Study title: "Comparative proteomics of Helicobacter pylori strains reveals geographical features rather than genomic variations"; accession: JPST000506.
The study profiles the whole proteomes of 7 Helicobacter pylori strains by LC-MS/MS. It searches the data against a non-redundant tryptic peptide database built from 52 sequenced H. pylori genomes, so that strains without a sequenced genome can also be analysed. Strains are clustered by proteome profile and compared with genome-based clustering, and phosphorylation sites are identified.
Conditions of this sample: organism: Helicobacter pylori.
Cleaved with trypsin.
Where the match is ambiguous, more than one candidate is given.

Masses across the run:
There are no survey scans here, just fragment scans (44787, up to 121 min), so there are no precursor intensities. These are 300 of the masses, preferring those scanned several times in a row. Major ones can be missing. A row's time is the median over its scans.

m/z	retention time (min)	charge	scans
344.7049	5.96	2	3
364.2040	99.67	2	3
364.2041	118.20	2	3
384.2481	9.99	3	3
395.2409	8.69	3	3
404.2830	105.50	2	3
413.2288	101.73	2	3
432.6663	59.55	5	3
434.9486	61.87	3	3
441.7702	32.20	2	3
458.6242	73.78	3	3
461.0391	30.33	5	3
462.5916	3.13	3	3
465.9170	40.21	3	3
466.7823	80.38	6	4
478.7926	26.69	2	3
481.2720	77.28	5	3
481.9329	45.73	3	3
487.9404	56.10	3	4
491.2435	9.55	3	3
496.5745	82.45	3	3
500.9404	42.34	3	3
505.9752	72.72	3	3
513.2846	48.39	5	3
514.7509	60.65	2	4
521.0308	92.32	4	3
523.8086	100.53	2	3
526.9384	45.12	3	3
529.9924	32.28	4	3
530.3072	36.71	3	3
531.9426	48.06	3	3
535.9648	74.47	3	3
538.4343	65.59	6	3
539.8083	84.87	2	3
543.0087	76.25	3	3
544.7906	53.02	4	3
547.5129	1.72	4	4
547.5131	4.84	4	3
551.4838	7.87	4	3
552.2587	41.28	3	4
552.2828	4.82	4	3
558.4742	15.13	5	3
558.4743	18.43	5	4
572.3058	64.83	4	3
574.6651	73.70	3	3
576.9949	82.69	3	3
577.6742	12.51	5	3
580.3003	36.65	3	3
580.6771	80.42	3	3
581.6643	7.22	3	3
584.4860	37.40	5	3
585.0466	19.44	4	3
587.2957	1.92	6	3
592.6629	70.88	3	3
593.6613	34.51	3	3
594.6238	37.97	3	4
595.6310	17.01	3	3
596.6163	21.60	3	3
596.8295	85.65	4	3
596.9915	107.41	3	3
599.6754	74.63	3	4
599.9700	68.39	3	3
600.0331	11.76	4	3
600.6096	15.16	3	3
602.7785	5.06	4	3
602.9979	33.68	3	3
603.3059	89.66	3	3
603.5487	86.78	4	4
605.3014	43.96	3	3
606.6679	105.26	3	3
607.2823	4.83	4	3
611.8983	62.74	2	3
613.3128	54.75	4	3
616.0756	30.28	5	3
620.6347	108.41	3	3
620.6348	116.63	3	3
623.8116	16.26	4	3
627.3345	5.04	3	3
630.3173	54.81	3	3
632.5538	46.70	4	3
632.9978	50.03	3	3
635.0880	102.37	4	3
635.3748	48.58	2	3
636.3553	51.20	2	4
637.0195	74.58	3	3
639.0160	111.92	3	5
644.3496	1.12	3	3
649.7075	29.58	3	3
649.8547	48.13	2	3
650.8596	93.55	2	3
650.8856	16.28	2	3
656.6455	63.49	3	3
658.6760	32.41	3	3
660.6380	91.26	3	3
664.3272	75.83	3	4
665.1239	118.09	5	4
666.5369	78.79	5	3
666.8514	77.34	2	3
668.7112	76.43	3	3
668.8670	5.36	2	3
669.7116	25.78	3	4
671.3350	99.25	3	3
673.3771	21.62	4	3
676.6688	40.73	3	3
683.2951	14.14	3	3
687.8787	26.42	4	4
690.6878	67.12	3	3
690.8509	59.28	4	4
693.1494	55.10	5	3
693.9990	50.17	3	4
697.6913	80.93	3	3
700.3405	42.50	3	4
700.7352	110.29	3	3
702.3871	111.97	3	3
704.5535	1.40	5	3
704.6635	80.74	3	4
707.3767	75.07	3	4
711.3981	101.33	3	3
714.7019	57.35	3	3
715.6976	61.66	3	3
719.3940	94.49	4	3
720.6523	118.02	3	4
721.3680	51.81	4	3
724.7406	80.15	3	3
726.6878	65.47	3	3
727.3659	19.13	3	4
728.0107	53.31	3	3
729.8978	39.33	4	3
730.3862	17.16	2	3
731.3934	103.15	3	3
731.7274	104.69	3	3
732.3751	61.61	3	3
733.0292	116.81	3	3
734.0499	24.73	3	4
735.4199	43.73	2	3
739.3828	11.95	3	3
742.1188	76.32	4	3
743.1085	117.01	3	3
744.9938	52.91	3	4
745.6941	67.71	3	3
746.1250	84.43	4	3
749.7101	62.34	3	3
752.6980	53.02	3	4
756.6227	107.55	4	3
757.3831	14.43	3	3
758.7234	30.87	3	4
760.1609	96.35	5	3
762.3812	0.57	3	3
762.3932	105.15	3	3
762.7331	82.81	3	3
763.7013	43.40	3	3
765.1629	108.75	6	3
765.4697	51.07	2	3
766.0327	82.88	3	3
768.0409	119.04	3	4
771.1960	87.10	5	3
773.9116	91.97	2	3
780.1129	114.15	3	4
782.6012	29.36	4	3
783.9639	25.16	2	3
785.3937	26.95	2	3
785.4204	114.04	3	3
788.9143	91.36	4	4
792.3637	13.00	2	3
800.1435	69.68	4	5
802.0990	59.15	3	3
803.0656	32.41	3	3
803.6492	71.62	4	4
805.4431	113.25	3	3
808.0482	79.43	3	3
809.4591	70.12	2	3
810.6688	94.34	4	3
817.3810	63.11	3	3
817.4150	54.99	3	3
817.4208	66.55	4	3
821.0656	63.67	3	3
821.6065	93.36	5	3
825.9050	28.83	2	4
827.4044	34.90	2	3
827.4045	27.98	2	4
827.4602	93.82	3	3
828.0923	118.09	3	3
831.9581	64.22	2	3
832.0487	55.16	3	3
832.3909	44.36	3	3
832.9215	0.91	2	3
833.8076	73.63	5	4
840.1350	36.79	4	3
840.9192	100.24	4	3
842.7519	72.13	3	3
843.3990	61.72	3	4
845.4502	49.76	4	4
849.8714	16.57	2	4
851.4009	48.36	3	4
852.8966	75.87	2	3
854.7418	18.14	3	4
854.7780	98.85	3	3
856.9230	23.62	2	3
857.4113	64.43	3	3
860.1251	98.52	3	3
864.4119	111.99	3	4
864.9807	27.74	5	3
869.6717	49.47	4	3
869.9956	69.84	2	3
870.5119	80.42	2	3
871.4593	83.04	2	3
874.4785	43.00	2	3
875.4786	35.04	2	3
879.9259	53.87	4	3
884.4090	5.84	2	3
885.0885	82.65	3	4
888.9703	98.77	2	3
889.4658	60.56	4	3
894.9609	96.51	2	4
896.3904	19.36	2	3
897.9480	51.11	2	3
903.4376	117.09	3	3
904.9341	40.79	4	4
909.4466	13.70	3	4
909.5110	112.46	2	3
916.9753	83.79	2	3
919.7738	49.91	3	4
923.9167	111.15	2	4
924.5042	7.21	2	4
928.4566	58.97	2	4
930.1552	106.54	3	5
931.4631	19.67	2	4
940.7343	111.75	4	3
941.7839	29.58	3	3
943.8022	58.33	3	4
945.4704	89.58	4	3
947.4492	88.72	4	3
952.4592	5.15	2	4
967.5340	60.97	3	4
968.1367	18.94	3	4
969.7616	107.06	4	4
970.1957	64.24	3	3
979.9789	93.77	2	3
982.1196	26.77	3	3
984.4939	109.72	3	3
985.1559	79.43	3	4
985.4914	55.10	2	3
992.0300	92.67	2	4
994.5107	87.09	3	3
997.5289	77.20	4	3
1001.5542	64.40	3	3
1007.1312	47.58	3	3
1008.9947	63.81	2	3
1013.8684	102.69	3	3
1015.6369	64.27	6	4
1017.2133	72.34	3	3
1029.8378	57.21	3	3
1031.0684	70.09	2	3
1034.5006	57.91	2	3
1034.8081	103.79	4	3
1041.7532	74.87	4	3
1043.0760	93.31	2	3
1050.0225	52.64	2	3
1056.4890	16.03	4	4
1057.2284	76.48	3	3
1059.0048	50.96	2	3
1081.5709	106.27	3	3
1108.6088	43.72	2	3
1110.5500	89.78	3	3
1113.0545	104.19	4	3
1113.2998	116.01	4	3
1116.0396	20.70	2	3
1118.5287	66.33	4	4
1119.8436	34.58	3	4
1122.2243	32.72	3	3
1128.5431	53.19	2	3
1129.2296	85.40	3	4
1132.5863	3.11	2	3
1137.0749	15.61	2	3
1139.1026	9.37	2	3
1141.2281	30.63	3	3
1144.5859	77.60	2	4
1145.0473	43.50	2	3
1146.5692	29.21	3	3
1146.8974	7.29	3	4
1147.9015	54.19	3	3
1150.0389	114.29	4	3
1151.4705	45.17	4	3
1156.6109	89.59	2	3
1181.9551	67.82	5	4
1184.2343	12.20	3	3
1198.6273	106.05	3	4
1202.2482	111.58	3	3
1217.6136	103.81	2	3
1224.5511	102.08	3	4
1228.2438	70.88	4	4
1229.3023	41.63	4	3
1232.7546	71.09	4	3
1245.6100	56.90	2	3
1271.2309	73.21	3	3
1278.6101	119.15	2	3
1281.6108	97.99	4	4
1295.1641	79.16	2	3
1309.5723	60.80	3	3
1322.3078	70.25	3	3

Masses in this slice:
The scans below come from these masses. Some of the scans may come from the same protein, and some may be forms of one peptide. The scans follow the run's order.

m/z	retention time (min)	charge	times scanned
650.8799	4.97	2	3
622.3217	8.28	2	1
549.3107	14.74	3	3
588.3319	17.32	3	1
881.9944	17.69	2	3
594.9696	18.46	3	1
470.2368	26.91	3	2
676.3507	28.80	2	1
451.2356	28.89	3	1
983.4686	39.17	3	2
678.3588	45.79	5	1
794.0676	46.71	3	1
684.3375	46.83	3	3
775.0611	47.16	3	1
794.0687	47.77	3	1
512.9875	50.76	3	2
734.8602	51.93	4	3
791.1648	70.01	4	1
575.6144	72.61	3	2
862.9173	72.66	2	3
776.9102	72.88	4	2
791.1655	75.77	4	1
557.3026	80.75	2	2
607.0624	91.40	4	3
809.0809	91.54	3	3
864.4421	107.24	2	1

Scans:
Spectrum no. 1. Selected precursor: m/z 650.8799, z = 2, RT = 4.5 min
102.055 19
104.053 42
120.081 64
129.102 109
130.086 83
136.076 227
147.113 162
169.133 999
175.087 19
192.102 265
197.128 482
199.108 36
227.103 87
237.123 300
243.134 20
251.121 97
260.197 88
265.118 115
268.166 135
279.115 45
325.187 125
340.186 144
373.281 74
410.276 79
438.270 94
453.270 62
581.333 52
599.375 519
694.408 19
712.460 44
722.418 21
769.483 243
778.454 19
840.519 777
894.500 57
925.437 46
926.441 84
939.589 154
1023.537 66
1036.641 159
Match: YTPVAGIPELLK 0.99
Protein: Aminotransferase (HG562_03555, A0AAE7P6M9)
Peak identities:
147.113 y1
260.197 y2
373.281 y3
599.375 y5
712.460 y6
769.483 y7
840.519 y8
939.589 y9
1036.641 y10
265.118 b2
129.102 y1-H2O
130.086 y1-NH3
237.123 a2
169.133 int. PV-CO
197.128 int. PV
199.108 int. TP
227.103 int. PE
243.134 int. EL
268.166 int. PVA
325.187 int. PVAG
340.186 int. IPE
438.270 int. PVAGI
453.270 int. IPEL
102.055 immonium E
136.076 immonium Y

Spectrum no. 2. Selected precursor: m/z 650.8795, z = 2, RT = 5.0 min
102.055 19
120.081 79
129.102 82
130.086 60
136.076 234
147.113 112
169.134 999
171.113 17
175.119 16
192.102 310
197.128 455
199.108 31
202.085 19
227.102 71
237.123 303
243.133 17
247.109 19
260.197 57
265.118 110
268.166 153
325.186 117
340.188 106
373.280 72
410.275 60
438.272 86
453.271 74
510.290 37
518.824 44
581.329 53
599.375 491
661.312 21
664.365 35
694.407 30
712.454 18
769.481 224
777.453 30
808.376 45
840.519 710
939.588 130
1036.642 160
The same precursor as scan 1. Shared peaks include that scan's y2, y3, y5, y6, y7, y8, y9 and y10.
Match: YTPVAGIPELLK 0.99
Protein: Aminotransferase (HG562_03555, A0AAE7P6M9)
Peak identities:
147.113 y1
260.197 y2
373.280 y3
599.375 y5
712.454 y6
769.481 y7
840.519 y8
939.588 y9
1036.642 y10
518.824 y10++
265.118 b2
129.102 y1-H2O
130.086 y1-NH3
247.109 b2-H2O
237.123 a2
169.134 int. PV-CO
171.113 int. VA
197.128 int. PV
199.108 int. TP
227.102 int. PE
243.133 int. EL
268.166 int. PVA
325.186 int. PVAG
340.188 int. IPE
438.272 int. PVAGI
453.271 int. IPEL
102.055 immonium E
136.076 immonium Y

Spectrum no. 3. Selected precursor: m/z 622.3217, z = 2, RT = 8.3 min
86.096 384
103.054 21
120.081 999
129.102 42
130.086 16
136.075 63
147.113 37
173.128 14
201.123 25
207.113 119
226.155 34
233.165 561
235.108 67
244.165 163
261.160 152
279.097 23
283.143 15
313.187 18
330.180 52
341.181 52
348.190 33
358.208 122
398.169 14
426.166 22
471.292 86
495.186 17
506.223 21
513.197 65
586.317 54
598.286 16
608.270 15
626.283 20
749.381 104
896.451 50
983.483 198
Match: FLSFYDINPK 0.99
Protein: Uncharacterized HIT-like protein HP_0404 (HP_0404, P64382)
Peak identities:
147.113 y1
244.165 y2
358.208 y3
471.292 y4
586.317 y5
749.381 y6
896.451 y7
983.483 y8
261.160 b2
348.190 b3
129.102 y1-H2O
130.086 y1-NH3
226.155 y2-H2O
341.181 y3-NH3
330.180 b3-H2O
233.165 a2
173.128 int. LS-CO
201.123 int. LS
207.113 int. SF-CO
235.108 int. SF
279.097 int. YD
398.169 int. SFY
426.166 int. FYD
506.223 int. YDIN
513.197 int. SFYD
86.096 immonium L/I
120.081 immonium F
136.075 immonium Y

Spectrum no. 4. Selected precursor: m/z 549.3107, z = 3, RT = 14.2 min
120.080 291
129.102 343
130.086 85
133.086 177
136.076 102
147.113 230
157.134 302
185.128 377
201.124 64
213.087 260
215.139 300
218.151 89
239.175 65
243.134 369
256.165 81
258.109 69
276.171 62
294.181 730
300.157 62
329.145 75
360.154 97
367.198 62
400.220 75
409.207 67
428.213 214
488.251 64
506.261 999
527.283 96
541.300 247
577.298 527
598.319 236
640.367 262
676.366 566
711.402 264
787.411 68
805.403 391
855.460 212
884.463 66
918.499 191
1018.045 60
Match: no confident match

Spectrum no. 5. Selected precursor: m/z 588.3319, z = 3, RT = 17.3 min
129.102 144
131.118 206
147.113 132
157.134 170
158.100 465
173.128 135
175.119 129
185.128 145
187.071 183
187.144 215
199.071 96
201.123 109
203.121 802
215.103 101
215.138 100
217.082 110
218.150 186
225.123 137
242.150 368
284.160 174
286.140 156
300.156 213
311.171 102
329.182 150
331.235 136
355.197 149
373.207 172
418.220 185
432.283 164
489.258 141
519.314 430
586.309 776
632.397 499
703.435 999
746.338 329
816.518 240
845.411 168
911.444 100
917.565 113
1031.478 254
Match: IQSLSESTTIAISTLAK 0.99
Protein: Aminotransferase (HG562_03555, A0AAE7P6M9)
Peak identities:
147.113 y1
218.150 y2
331.235 y3
432.283 y4
519.314 y5
632.397 y6
703.435 y7
816.518 y8
917.565 y9
242.150 b2
329.182 b3
129.102 y1-H2O
201.123 y2-NH3
225.123 b2-NH3
311.171 b3-H2O
373.207 int. AIST

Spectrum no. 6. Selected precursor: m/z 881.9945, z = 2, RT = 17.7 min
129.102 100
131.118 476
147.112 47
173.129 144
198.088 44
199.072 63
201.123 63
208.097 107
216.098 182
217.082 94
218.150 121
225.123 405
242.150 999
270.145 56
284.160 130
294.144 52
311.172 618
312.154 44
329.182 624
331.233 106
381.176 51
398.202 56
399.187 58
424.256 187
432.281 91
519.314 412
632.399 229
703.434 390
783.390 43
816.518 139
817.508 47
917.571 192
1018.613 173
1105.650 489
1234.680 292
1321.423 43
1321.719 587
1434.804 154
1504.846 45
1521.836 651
Same neutral mass as scan 5, in a different charge state and at about the same time. Shared peaks include that scan's y2, y3, y4, y5, y6, y7, y8 and y9.
Match: IQSLSESTTIAISTLAK 0.99
Protein: Aminotransferase (HG562_03555, A0AAE7P6M9)
Peak identities:
147.112 y1
218.150 y2
331.233 y3
432.281 y4
519.314 y5
632.399 y6
703.434 y7
816.518 y8
917.571 y9
1018.613 y10
1105.650 y11
1234.680 y12
1321.719 y13
1434.804 y14
1521.836 y15
242.150 b2
329.182 b3
129.102 y1-H2O
201.123 y2-NH3
225.123 b2-NH3
311.172 b3-H2O
312.154 b3-NH3
424.256 b4-H2O
198.088 int. QS-H2O
199.072 int. SE-H2O
216.098 int. QS
217.082 int. SE

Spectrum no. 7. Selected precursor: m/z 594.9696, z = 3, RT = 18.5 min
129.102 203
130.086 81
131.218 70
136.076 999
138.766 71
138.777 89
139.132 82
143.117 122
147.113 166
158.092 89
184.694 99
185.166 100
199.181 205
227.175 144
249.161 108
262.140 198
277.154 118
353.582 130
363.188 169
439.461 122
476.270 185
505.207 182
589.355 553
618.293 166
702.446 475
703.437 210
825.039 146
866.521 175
Match: NVGM[+15.9949]SIMGIAFWEAIK 0.60 or none of these 0.40
Protein: Protein of uncharacterized function (DUF874) (NCTC13338_00331, A0A377IQD7), if the peptide is right
Peak identities:
147.113 y1
505.207 b5
618.293 b6
129.102 y1-H2O
130.086 y1-NH3

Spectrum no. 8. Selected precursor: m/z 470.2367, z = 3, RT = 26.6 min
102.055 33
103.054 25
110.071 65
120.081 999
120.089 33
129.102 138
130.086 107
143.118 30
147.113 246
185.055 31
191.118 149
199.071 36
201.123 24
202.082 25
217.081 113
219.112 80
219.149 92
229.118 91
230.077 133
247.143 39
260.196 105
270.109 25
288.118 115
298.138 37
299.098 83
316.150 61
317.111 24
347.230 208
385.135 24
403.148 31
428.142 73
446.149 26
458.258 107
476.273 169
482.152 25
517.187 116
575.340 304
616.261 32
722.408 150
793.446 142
Match: NDSEAVAFVESLK 0.99
Protein: Cystathionine gamma-synthase (metB, P56069)
Peak identities:
147.113 y1
260.196 y2
347.230 y3
476.273 y4
575.340 y5
722.408 y6
793.446 y7
230.077 b2
317.111 b3
446.149 b4
517.187 b5
616.261 b6
129.102 y1-H2O
130.086 y1-NH3
458.258 y4-H2O
299.098 b3-H2O
428.142 b4-H2O
202.082 a2
191.118 int. AF-CO
199.071 int. SE-H2O
201.123 int. SL
217.081 int. SE
219.112 int. AF
219.149 int. FV-CO
229.118 int. VE
247.143 int. FV
270.109 int. SEA-H2O
288.118 int. SEA
298.138 int. VES-H2O
316.150 int. VES
403.148 int. DSEA
102.055 immonium E
120.081 immonium F

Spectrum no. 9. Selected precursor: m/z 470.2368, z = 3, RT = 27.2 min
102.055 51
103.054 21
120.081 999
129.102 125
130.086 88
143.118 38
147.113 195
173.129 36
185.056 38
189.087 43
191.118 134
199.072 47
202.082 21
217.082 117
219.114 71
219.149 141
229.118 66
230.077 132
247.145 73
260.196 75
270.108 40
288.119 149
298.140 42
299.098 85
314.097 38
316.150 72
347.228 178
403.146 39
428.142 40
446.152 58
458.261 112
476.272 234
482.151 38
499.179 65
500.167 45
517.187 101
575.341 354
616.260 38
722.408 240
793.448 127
Same precursor as scan 8. The peaks in common include scan 8's b6, y1, y2, y3, y4, y5, y6 and y7.
Match: NDSEAVAFVESLK 0.99
Protein: Cystathionine gamma-synthase (metB, P56069)
Peak identities:
147.113 y1
260.196 y2
347.228 y3
476.272 y4
575.341 y5
722.408 y6
793.448 y7
230.077 b2
446.152 b4
517.187 b5
616.260 b6
129.102 y1-H2O
130.086 y1-NH3
458.261 y4-H2O
299.098 b3-H2O
428.142 b4-H2O
499.179 b5-H2O
500.167 b5-NH3
202.082 a2
189.087 int. SE-CO
191.118 int. AF-CO
199.072 int. SE-H2O
217.082 int. SE
219.114 int. AF
219.149 int. FV-CO
229.118 int. VE
247.145 int. FV
270.108 int. SEA-H2O
288.119 int. SEA
298.140 int. VES-H2O
316.150 int. VES
403.146 int. DSEA
102.055 immonium E
120.081 immonium F

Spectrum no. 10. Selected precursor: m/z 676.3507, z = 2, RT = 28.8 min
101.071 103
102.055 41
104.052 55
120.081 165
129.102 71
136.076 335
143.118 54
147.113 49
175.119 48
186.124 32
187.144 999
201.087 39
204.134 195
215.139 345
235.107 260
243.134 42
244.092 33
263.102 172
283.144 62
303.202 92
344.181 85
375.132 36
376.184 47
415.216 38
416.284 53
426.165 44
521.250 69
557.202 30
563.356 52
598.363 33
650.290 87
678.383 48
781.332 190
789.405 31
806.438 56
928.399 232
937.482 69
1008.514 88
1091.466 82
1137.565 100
Match: TLEAMQDFLVGK 0.99
Protein: Flavin prenyltransferase UbiX (ubiX, O26011)
Peak identities:
147.113 y1
204.134 y2
303.202 y3
416.284 y4
563.356 y5
678.383 y6
806.438 y7
937.482 y8
1008.514 y9
1137.565 y10
215.139 b2
344.181 b3
415.216 b4
129.102 y1-H2O
186.124 y2-H2O
789.405 y7-NH3
187.144 a2
201.087 int. EA
235.107 int. DF-CO
243.134 int. LE
244.092 int. QD
263.102 int. DF
375.132 int. MQD
376.184 int. DFL
101.071 immonium Q
102.055 immonium E
104.052 immonium M
120.081 immonium F

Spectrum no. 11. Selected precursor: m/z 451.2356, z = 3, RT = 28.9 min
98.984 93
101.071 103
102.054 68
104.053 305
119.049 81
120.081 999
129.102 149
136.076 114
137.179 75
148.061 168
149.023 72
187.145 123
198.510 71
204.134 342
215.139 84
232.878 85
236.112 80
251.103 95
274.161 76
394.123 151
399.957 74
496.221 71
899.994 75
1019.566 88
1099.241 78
Match: TLEAMQDFLVGK 0.60 or none of these 0.40
Protein: Flavin prenyltransferase UbiX (ubiX, O26011), if the peptide is right
Peak identities:
204.134 y2
215.139 b2
129.102 y1-H2O
187.145 a2
101.071 immonium Q
102.054 immonium E
104.053 immonium M
120.081 immonium F

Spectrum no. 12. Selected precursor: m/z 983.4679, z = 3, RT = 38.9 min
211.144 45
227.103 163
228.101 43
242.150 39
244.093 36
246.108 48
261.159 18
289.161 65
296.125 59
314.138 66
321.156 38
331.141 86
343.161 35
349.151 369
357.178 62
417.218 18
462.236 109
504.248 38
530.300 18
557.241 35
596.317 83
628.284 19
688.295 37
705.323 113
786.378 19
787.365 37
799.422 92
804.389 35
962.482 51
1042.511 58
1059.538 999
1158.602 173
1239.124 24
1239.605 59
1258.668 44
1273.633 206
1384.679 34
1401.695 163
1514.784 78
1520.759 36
Match: unknown

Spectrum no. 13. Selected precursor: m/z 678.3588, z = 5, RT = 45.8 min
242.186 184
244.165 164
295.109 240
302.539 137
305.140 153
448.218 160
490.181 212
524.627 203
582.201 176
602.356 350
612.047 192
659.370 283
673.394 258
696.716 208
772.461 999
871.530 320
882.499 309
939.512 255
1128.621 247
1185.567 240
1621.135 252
Match: LFILGESLGGVESLVGIPAFM[+15.9949]THAC[+57.0215]IPKMQR 0.60 or none of these 0.40
Protein: a variant or close relative of Cystathionine gamma-synthase (metB, P56069), if the peptide is right
Peak identities:
659.370 y5
772.461 y6
673.394 b6

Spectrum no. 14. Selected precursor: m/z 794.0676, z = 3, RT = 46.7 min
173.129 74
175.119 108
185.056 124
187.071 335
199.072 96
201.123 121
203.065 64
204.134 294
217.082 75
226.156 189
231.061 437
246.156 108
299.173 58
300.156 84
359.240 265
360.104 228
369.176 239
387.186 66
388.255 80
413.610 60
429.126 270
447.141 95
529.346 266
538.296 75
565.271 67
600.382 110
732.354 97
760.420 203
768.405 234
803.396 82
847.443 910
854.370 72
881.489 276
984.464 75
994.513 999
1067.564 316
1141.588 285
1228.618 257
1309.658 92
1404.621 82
Match: unknown

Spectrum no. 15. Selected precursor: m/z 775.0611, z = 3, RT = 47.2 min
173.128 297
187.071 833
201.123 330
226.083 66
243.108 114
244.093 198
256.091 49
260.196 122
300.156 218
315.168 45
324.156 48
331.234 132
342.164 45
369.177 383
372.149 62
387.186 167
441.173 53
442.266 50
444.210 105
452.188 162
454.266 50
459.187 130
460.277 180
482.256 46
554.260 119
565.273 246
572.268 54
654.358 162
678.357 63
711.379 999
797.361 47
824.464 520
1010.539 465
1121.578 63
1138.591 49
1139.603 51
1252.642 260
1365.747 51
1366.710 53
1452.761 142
Match: GELSINEQSLNQWLGGHEAIK 0.99
Protein: Small ribosomal subunit protein uS9 (rpsI, P66637)
Peak identities:
260.196 y2
331.234 y3
460.277 y4
654.358 y6
711.379 y7
824.464 y8
1010.539 y9
1138.591 y10
1252.642 y11
1452.761 y13
187.071 b2
300.156 b3
387.186 b4
442.266 y4-H2O
1121.578 y10-NH3
369.177 b4-H2O
482.256 b5-H2O
173.128 int. LS-CO
201.123 int. LS
226.083 int. NE-H2O
243.108 int. NQ
244.093 int. NE
315.168 int. SIN
372.149 int. NEQ
444.210 int. SINE
459.187 int. NEQS
1139.603 y10 iso1

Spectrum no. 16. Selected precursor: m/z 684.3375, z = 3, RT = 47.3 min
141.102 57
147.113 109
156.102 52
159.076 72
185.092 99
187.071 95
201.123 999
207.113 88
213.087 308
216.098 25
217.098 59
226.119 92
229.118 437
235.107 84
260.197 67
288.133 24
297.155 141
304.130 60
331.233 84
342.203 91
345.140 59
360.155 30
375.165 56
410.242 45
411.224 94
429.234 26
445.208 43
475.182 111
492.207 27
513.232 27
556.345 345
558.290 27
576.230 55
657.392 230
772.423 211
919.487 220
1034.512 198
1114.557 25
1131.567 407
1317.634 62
Match: DILSFSAGEPDFDTPQAIK 0.99
Protein: Aminotransferase (HG562_03555, A0AAE7P6M9)
Peak identities:
147.113 y1
260.197 y2
331.233 y3
556.345 y5
657.392 y6
772.423 y7
919.487 y8
1034.512 y9
1131.567 y10
1317.634 y12
229.118 b2
342.203 b3
429.234 b4
411.224 b4-H2O
558.290 b5-H2O
201.123 a2
159.076 int. SA
185.092 int. PD-CO
187.071 int. GE
207.113 int. SF-CO
213.087 int. PD
216.098 int. SAG
217.098 int. SF-H2O
226.119 int. PQ
235.107 int. SF
297.155 int. PQA
345.140 int. SAGE
360.155 int. PDF
410.242 int. PQAI
475.182 int. PDFD
576.230 int. PDFDT

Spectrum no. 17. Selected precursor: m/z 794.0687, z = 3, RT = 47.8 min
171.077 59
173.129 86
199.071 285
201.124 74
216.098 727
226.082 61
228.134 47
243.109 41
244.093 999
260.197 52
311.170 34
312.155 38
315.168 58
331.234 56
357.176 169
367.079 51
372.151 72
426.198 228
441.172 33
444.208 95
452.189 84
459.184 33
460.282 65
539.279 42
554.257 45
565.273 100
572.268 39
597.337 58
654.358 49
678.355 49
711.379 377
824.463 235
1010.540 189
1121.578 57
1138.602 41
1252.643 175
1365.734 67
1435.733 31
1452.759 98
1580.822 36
Compared with scan 15, this peptide measures about 57.02 Da heavier. Shared peaks include that scan's y3, y6, y7, y8, y9, y10, y11 and y13. Shifted by that mass: that scan's b2 to 244.093, b3 to 357.176, b4 to 444.208.
Match: [+57.0215]-GELSINEQSLNQWLGGHEAIK 0.70 or none of these 0.30
Protein: Small ribosomal subunit protein uS9 (rpsI, P66637), if the peptide is right
Peak identities:
260.197 y2
331.234 y3
597.337 y5
654.358 y6
711.379 y7
824.463 y8
1010.540 y9
1138.602 y10
1252.643 y11
1365.734 y12
1452.759 y13
1580.822 y14
244.093 b2
357.176 b3
444.208 b4
1121.578 y10-NH3
1435.733 y13-NH3
226.082 b2-H2O
426.198 b4-H2O
539.279 b5-H2O
216.098 a2
173.129 int. LS-CO
201.124 int. LS
228.134 int. IN
243.109 int. NQ
315.168 int. SIN
372.151 int. NEQ
459.184 int. NEQS

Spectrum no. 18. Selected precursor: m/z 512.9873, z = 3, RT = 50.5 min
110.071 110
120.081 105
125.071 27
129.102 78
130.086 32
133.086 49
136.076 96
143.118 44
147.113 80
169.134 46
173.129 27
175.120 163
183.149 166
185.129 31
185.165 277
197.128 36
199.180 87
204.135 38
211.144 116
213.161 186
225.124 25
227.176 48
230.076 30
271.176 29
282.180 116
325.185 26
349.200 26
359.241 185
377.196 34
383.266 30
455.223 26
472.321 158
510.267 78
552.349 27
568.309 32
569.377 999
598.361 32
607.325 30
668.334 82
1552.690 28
Match: LVLGISGASGIPLALR 0.90
Protein: Flavin prenyltransferase UbiX (ubiX, O26011)
Peak identities:
175.120 y1
359.241 y3
472.321 y4
569.377 y5
213.161 b2
383.266 b4
271.176 y2-NH3
552.349 y5-NH3
185.165 a2
183.149 int. IP-CO
185.129 int. LA
211.144 int. IP
282.180 int. PLA

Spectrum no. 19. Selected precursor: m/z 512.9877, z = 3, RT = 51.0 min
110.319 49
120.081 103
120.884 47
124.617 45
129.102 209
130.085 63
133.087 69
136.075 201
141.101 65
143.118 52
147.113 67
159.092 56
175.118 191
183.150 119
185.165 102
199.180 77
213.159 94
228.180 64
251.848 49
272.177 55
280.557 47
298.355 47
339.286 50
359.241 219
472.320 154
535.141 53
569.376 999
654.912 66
Same precursor as scan 18. The peaks in common include scan 18's b2, y1, y3, y4 and y5.
Match: LVLGISGASGIPLALR 0.90
Protein: Flavin prenyltransferase UbiX (ubiX, O26011)
Peak identities:
175.118 y1
359.241 y3
472.320 y4
569.376 y5
213.159 b2
185.165 a2

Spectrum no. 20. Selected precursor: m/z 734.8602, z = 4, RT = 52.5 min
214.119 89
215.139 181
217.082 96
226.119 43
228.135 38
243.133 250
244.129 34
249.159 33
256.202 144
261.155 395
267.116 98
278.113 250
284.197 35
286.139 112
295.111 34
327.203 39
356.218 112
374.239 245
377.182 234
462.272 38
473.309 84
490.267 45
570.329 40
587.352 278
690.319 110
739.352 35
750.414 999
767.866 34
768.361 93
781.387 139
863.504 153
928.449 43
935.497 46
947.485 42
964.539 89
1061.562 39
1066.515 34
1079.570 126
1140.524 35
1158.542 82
Match: unidentified

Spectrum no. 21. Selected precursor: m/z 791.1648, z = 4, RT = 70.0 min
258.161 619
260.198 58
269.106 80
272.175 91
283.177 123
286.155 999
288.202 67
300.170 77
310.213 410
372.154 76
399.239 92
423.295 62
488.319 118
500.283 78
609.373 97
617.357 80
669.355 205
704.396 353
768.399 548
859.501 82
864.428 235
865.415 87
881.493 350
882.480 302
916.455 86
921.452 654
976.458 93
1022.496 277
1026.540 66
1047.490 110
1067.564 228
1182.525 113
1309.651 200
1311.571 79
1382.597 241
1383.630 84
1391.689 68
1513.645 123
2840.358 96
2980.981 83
Match: VWLTPGKGELSINEQSLNQWLGGH[+57.0215]EAIK 0.30 or VWLTPGKGELSINEQSLNQWLGGHE[+57.0215]AIK 0.05 or none of these 0.65
Positional isomers that this scan does not fully resolve.
Protein: Small ribosomal subunit protein uS9 (rpsI, P66637), if the peptide is right
Peak identities for the first candidate:
260.198 y2
768.399 y7
881.493 y8
1067.564 y9
1309.651 y11
286.155 b2
399.239 b3
500.283 b4
258.161 a2
272.175 int. WL-CO
283.177 int. PGK
300.170 int. WL
372.154 int. NEQ

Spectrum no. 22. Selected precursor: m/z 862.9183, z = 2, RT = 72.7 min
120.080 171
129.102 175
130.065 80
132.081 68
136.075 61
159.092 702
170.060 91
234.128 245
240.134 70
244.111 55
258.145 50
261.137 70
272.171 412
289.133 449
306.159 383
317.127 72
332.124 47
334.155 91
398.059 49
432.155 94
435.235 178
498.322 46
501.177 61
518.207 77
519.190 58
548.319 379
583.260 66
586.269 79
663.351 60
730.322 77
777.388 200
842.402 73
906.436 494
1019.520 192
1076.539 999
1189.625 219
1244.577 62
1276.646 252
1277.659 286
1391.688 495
Match: WFDSLGIENDLYPR 0.99
Protein: Flavin prenyltransferase UbiX (ubiX, O26011)
Peak identities:
272.171 y2
435.235 y3
548.319 y4
663.351 y5
777.388 y6
906.436 y7
1019.520 y8
1076.539 y9
1189.625 y10
1276.646 y11
1391.688 y12
334.155 b2
518.207 b4-H2O
306.159 a2
240.134 int. SLG-H2O
258.145 int. SLG
120.080 immonium F
136.075 immonium Y
159.092 immonium W
1277.659 y11 iso1

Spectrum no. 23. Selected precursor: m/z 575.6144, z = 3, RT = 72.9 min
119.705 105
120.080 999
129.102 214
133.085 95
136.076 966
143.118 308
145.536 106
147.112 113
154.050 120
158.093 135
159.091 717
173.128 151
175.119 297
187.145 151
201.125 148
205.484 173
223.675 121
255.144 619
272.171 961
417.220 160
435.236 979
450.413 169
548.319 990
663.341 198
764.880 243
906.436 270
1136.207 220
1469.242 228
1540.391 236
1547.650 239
The same neutral mass as scan 22, at another charge and at about the same time. Shared peaks include scan 22's y2, y3, y4, y5 and y7.
Match: WFDSLGIENDLYPR 0.90
Protein: Flavin prenyltransferase UbiX (ubiX, O26011)
Peak identities:
175.119 y1
272.171 y2
435.236 y3
548.319 y4
663.341 y5
906.436 y7
158.093 y1-NH3
255.144 y2-NH3
173.128 int. SL-CO
201.125 int. SL
120.080 immonium F
136.076 immonium Y
159.091 immonium W

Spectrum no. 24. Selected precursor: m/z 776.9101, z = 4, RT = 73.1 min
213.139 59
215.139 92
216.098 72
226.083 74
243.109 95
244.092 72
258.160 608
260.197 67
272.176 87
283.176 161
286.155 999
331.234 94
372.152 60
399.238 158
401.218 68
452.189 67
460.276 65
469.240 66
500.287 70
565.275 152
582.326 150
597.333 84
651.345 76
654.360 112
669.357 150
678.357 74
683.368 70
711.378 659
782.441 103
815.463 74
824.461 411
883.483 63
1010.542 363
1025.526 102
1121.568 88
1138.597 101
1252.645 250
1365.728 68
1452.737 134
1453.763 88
Compared with scan 15, the neutral mass is about 781.45 Da heavier. The peaks in common include scan 15's y2, y3, y4, y7, y8, y9, y10 and y11.
Match: VWLTPGKGELSINEQSLNQWLGGHEAIK 0.99
Protein: Small ribosomal subunit protein uS9 (rpsI, P66637)
Peak identities:
260.197 y2
331.234 y3
460.276 y4
711.378 y7
824.461 y8
1010.542 y9
1138.597 y10
1252.645 y11
1365.728 y12
683.368 y12++
286.155 b2
399.238 b3
500.287 b4
597.333 b5
654.360 b6
1121.568 y10-NH3
258.160 a2
215.139 int. LT
216.098 int. QS
226.083 int. NE-H2O
243.109 int. NQ
244.092 int. NE
283.176 int. PGK
372.152 int. NEQ
401.218 int. WLT
469.240 int. PGKGE
582.326 int. PGKGEL

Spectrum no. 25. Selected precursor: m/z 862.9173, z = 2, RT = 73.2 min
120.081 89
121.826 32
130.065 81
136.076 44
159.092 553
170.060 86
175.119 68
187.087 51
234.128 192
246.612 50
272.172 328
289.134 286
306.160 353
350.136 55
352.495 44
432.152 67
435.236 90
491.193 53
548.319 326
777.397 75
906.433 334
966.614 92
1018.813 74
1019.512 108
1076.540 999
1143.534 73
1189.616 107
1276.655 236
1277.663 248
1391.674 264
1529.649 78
The same neutral mass as scan 23, at another charge and at about the same time. The peaks in common include scan 23's y1, y2, y3, y4 and y7.
Match: WFDSLGIENDLYPR 0.99
Protein: Flavin prenyltransferase UbiX (ubiX, O26011)
Peak identities:
175.119 y1
272.172 y2
435.236 y3
548.319 y4
777.397 y6
906.433 y7
1019.512 y8
1076.540 y9
1189.616 y10
1276.655 y11
1391.674 y12
306.160 a2
350.136 int. FDS
120.081 immonium F
136.076 immonium Y
159.092 immonium W
1277.663 y11 iso1

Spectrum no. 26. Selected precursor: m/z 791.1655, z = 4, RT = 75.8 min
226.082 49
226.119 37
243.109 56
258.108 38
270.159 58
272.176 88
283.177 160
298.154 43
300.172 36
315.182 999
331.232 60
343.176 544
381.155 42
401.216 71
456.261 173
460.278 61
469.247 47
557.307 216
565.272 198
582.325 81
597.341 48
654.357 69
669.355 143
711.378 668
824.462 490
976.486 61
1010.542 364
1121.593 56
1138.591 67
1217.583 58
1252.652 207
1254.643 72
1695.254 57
Match: [+57.0215]-VWLTPGKGELSINEQSLNQWLGGHEAIK 0.40 or none of these 0.60
Protein: Small ribosomal subunit protein uS9 (rpsI, P66637), if the peptide is right
Peak identities:
331.232 y3
460.278 y4
597.341 y5
824.462 y8
1010.542 y9
1138.591 y10
1252.652 y11
343.176 b2
456.261 b3
557.307 b4
654.357 b5
711.378 b6
1254.643 b22++
1121.593 b10-NH3
315.182 a2
243.109 int. NQ
258.108 int. EQ
272.176 int. WL-CO
283.177 int. PGK
300.172 int. WL
401.216 int. WLT
582.325 int. PGKGEL

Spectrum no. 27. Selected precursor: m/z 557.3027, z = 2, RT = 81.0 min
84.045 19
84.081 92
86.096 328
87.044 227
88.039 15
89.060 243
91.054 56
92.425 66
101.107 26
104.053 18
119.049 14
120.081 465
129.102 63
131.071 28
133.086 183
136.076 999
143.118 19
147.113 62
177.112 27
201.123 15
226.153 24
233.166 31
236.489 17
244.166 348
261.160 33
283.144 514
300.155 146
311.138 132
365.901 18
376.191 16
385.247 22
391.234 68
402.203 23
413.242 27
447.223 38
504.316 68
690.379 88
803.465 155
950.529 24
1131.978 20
Match: YFLADLFPK 0.99
Protein: Glycosyltransferase family 8 protein (F7218_06430, A0A7K1P199)
Peak identities:
147.113 y1
244.166 y2
391.234 y3
504.316 y4
690.379 y6
803.465 y7
950.529 y8
311.138 b2
129.102 y1-H2O
226.153 y2-H2O
283.144 a2
233.166 int. FL-CO
261.160 int. FL
300.155 int. LAD
413.242 int. LADL
447.223 int. FLAD
84.081 immonium K-NH3
86.096 immonium L/I
88.039 immonium D
101.107 immonium K
120.081 immonium F
136.076 immonium Y

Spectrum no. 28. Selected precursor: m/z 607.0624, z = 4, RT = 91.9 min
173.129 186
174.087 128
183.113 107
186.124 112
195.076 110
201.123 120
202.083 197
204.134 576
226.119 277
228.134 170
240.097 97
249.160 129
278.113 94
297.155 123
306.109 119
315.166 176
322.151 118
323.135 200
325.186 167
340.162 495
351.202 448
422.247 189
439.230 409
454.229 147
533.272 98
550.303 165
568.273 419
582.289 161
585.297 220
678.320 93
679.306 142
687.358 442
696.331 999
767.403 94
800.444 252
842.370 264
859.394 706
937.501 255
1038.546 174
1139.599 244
Match: NPQVEQYLNSLTTHLHQAFGK 0.98
Protein: NAD(P)H-dependent oxidoreductase (F7218_07480, A0A5M8VN75)
Peak identities:
204.134 y2
351.202 y3
550.303 y5
687.358 y6
800.444 y7
937.501 y8
1038.546 y9
1139.599 y10
340.162 b3
439.230 b4
568.273 b5
696.331 b6
859.394 b7
186.124 y2-H2O
533.272 y5-NH3
195.076 b2-NH3
322.151 b3-H2O
323.135 b3-NH3
678.320 b6-H2O
679.306 b6-NH3
842.370 b7-NH3
173.129 int. SL-CO
174.087 int. NS-CO
183.113 int. SL-H2O
201.123 int. SL
202.083 int. NS
226.119 int. PQ
228.134 int. QV
297.155 int. LNS-H2O
315.166 int. LNS
325.186 int. PQV
454.229 int. PQVE
582.289 int. PQVEQ

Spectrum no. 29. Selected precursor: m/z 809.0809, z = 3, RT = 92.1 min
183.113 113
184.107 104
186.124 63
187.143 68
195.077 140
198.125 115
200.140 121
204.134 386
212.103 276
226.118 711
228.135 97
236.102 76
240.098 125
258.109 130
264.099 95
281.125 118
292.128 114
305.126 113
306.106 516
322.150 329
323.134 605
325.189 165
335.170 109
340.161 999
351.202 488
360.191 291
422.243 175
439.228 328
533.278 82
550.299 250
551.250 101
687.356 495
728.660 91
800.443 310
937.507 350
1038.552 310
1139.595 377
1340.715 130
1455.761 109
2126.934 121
Same neutral mass as scan 28, in a different charge state and at about the same time. The peaks in common include that scan's y2, y3, y5, y6, y7, y8, y9 and y10.
Match: NPQVEQYLNSLTTHLHQAFGK 0.99
Protein: NAD(P)H-dependent oxidoreductase (F7218_07480, A0A5M8VN75)
Peak identities:
204.134 y2
351.202 y3
422.243 y4
550.299 y5
687.356 y6
800.443 y7
937.507 y8
1038.552 y9
1139.595 y10
212.103 b2
340.161 b3
439.228 b4
186.124 y2-H2O
533.278 y5-NH3
195.077 b2-NH3
322.150 b3-H2O
323.134 b3-NH3
551.250 b5-NH3
184.107 a2
198.125 int. PQ-CO
200.140 int. QV-CO
226.118 int. PQ
228.135 int. QV
240.098 int. EQ-H2O
258.109 int. EQ
292.128 int. QY
325.189 int. PQV

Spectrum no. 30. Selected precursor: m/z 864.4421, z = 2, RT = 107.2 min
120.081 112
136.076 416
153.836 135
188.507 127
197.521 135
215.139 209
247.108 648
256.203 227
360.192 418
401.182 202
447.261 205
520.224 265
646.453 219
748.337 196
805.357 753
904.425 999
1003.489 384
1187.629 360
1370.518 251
Match: YTLYALVVGLDEEDK 0.90
Protein: Glycosyltransferase family 8 protein (F7218_06430, A0A7K1P199)
Peak identities:
520.224 y4
748.337 y6
805.357 y7
904.425 y8
1003.489 y9
247.108 b2-H2O
360.192 b3-H2O
215.139 int. TL
447.261 int. YALV
136.076 immonium Y

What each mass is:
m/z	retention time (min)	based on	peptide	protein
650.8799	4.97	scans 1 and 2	YTPVAGIPELLK	Aminotransferase (A0AAE7P6M9)
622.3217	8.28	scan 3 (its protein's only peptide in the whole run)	FLSFYDINPK	HP_0404 (rests on one peptide)
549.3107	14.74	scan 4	unlabelled	-
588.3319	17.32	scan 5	IQSLSESTTIAISTLAK	Aminotransferase (A0AAE7P6M9)
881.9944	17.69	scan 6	IQSLSESTTIAISTLAK	Aminotransferase (A0AAE7P6M9)
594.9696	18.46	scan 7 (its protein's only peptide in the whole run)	NVGM[+15.9949]SIMGIAFWEAIK (uncertain)	Protein of uncharacterized function (DUF874) (A0A377IQD7), if the peptide is right (rests on one peptide)
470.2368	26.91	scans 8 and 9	NDSEAVAFVESLK	metB
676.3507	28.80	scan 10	TLEAMQDFLVGK	ubiX
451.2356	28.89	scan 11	TLEAMQDFLVGK (uncertain)	ubiX, if the peptide is right
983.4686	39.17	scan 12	unlabelled	-
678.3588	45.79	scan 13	LFILGESLGGVESLVGIPAFM[+15.9949]THAC[+57.0215]IPKMQR (uncertain)	a variant or close relative of metB, if the peptide is right
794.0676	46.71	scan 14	unlabelled	-
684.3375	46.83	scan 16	DILSFSAGEPDFDTPQAIK	Aminotransferase (A0AAE7P6M9)
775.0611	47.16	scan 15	GELSINEQSLNQWLGGHEAIK	rpsI
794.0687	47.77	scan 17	[+57.0215]-GELSINEQSLNQWLGGHEAIK (uncertain)	rpsI, if the peptide is right
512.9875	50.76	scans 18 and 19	LVLGISGASGIPLALR	ubiX
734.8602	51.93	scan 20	unlabelled	-
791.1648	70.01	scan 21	VWLTPGKGELSINEQSLNQWLGGH[+57.0215]EAIK (only a guess)	rpsI, if the peptide is right
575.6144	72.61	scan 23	WFDSLGIENDLYPR	ubiX
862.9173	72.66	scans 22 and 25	WFDSLGIENDLYPR	ubiX
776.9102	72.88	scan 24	VWLTPGKGELSINEQSLNQWLGGHEAIK	rpsI
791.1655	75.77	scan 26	[+57.0215]-VWLTPGKGELSINEQSLNQWLGGHEAIK (only a guess)	rpsI, if the peptide is right
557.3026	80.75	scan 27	YFLADLFPK	Glycosyltransferase family 8 protein (A0A7K1P199)
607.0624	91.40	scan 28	NPQVEQYLNSLTTHLHQAFGK	NAD(P)H-dependent oxidoreductase (A0A5M8VN75)
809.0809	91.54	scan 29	NPQVEQYLNSLTTHLHQAFGK	NAD(P)H-dependent oxidoreductase (A0A5M8VN75)
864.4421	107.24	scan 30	YTLYALVVGLDEEDK	Glycosyltransferase family 8 protein (A0A7K1P199)

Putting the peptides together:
- Scans 1, 2, 5, 6 and 16: 3 peptides of Aminotransferase (HG562_03555, A0AAE7P6M9). These scans cover residues 7-23, 31-49 and 63-74 of its 390 residues.
- Scans 10, 18, 19, 22, 23 and 25: 3 peptides of Flavin prenyltransferase UbiX (ubiX, O26011). These scans cover residues 3-18 and 158-183 of its 187 residues. Scan 11 may belong here too.
- Scans 15 and 24: 2 peptides of Small ribosomal subunit protein uS9 (rpsI, P66637). These scans cover residues 17-44 of its 129 residues. Scans 17, 21 and 26 may belong here too.
- Scans 27 and 30: 2 peptides of Glycosyltransferase family 8 protein (F7218_06430, A0A7K1P199). These scans cover residues 50-64 and 112-120 of its 398 residues.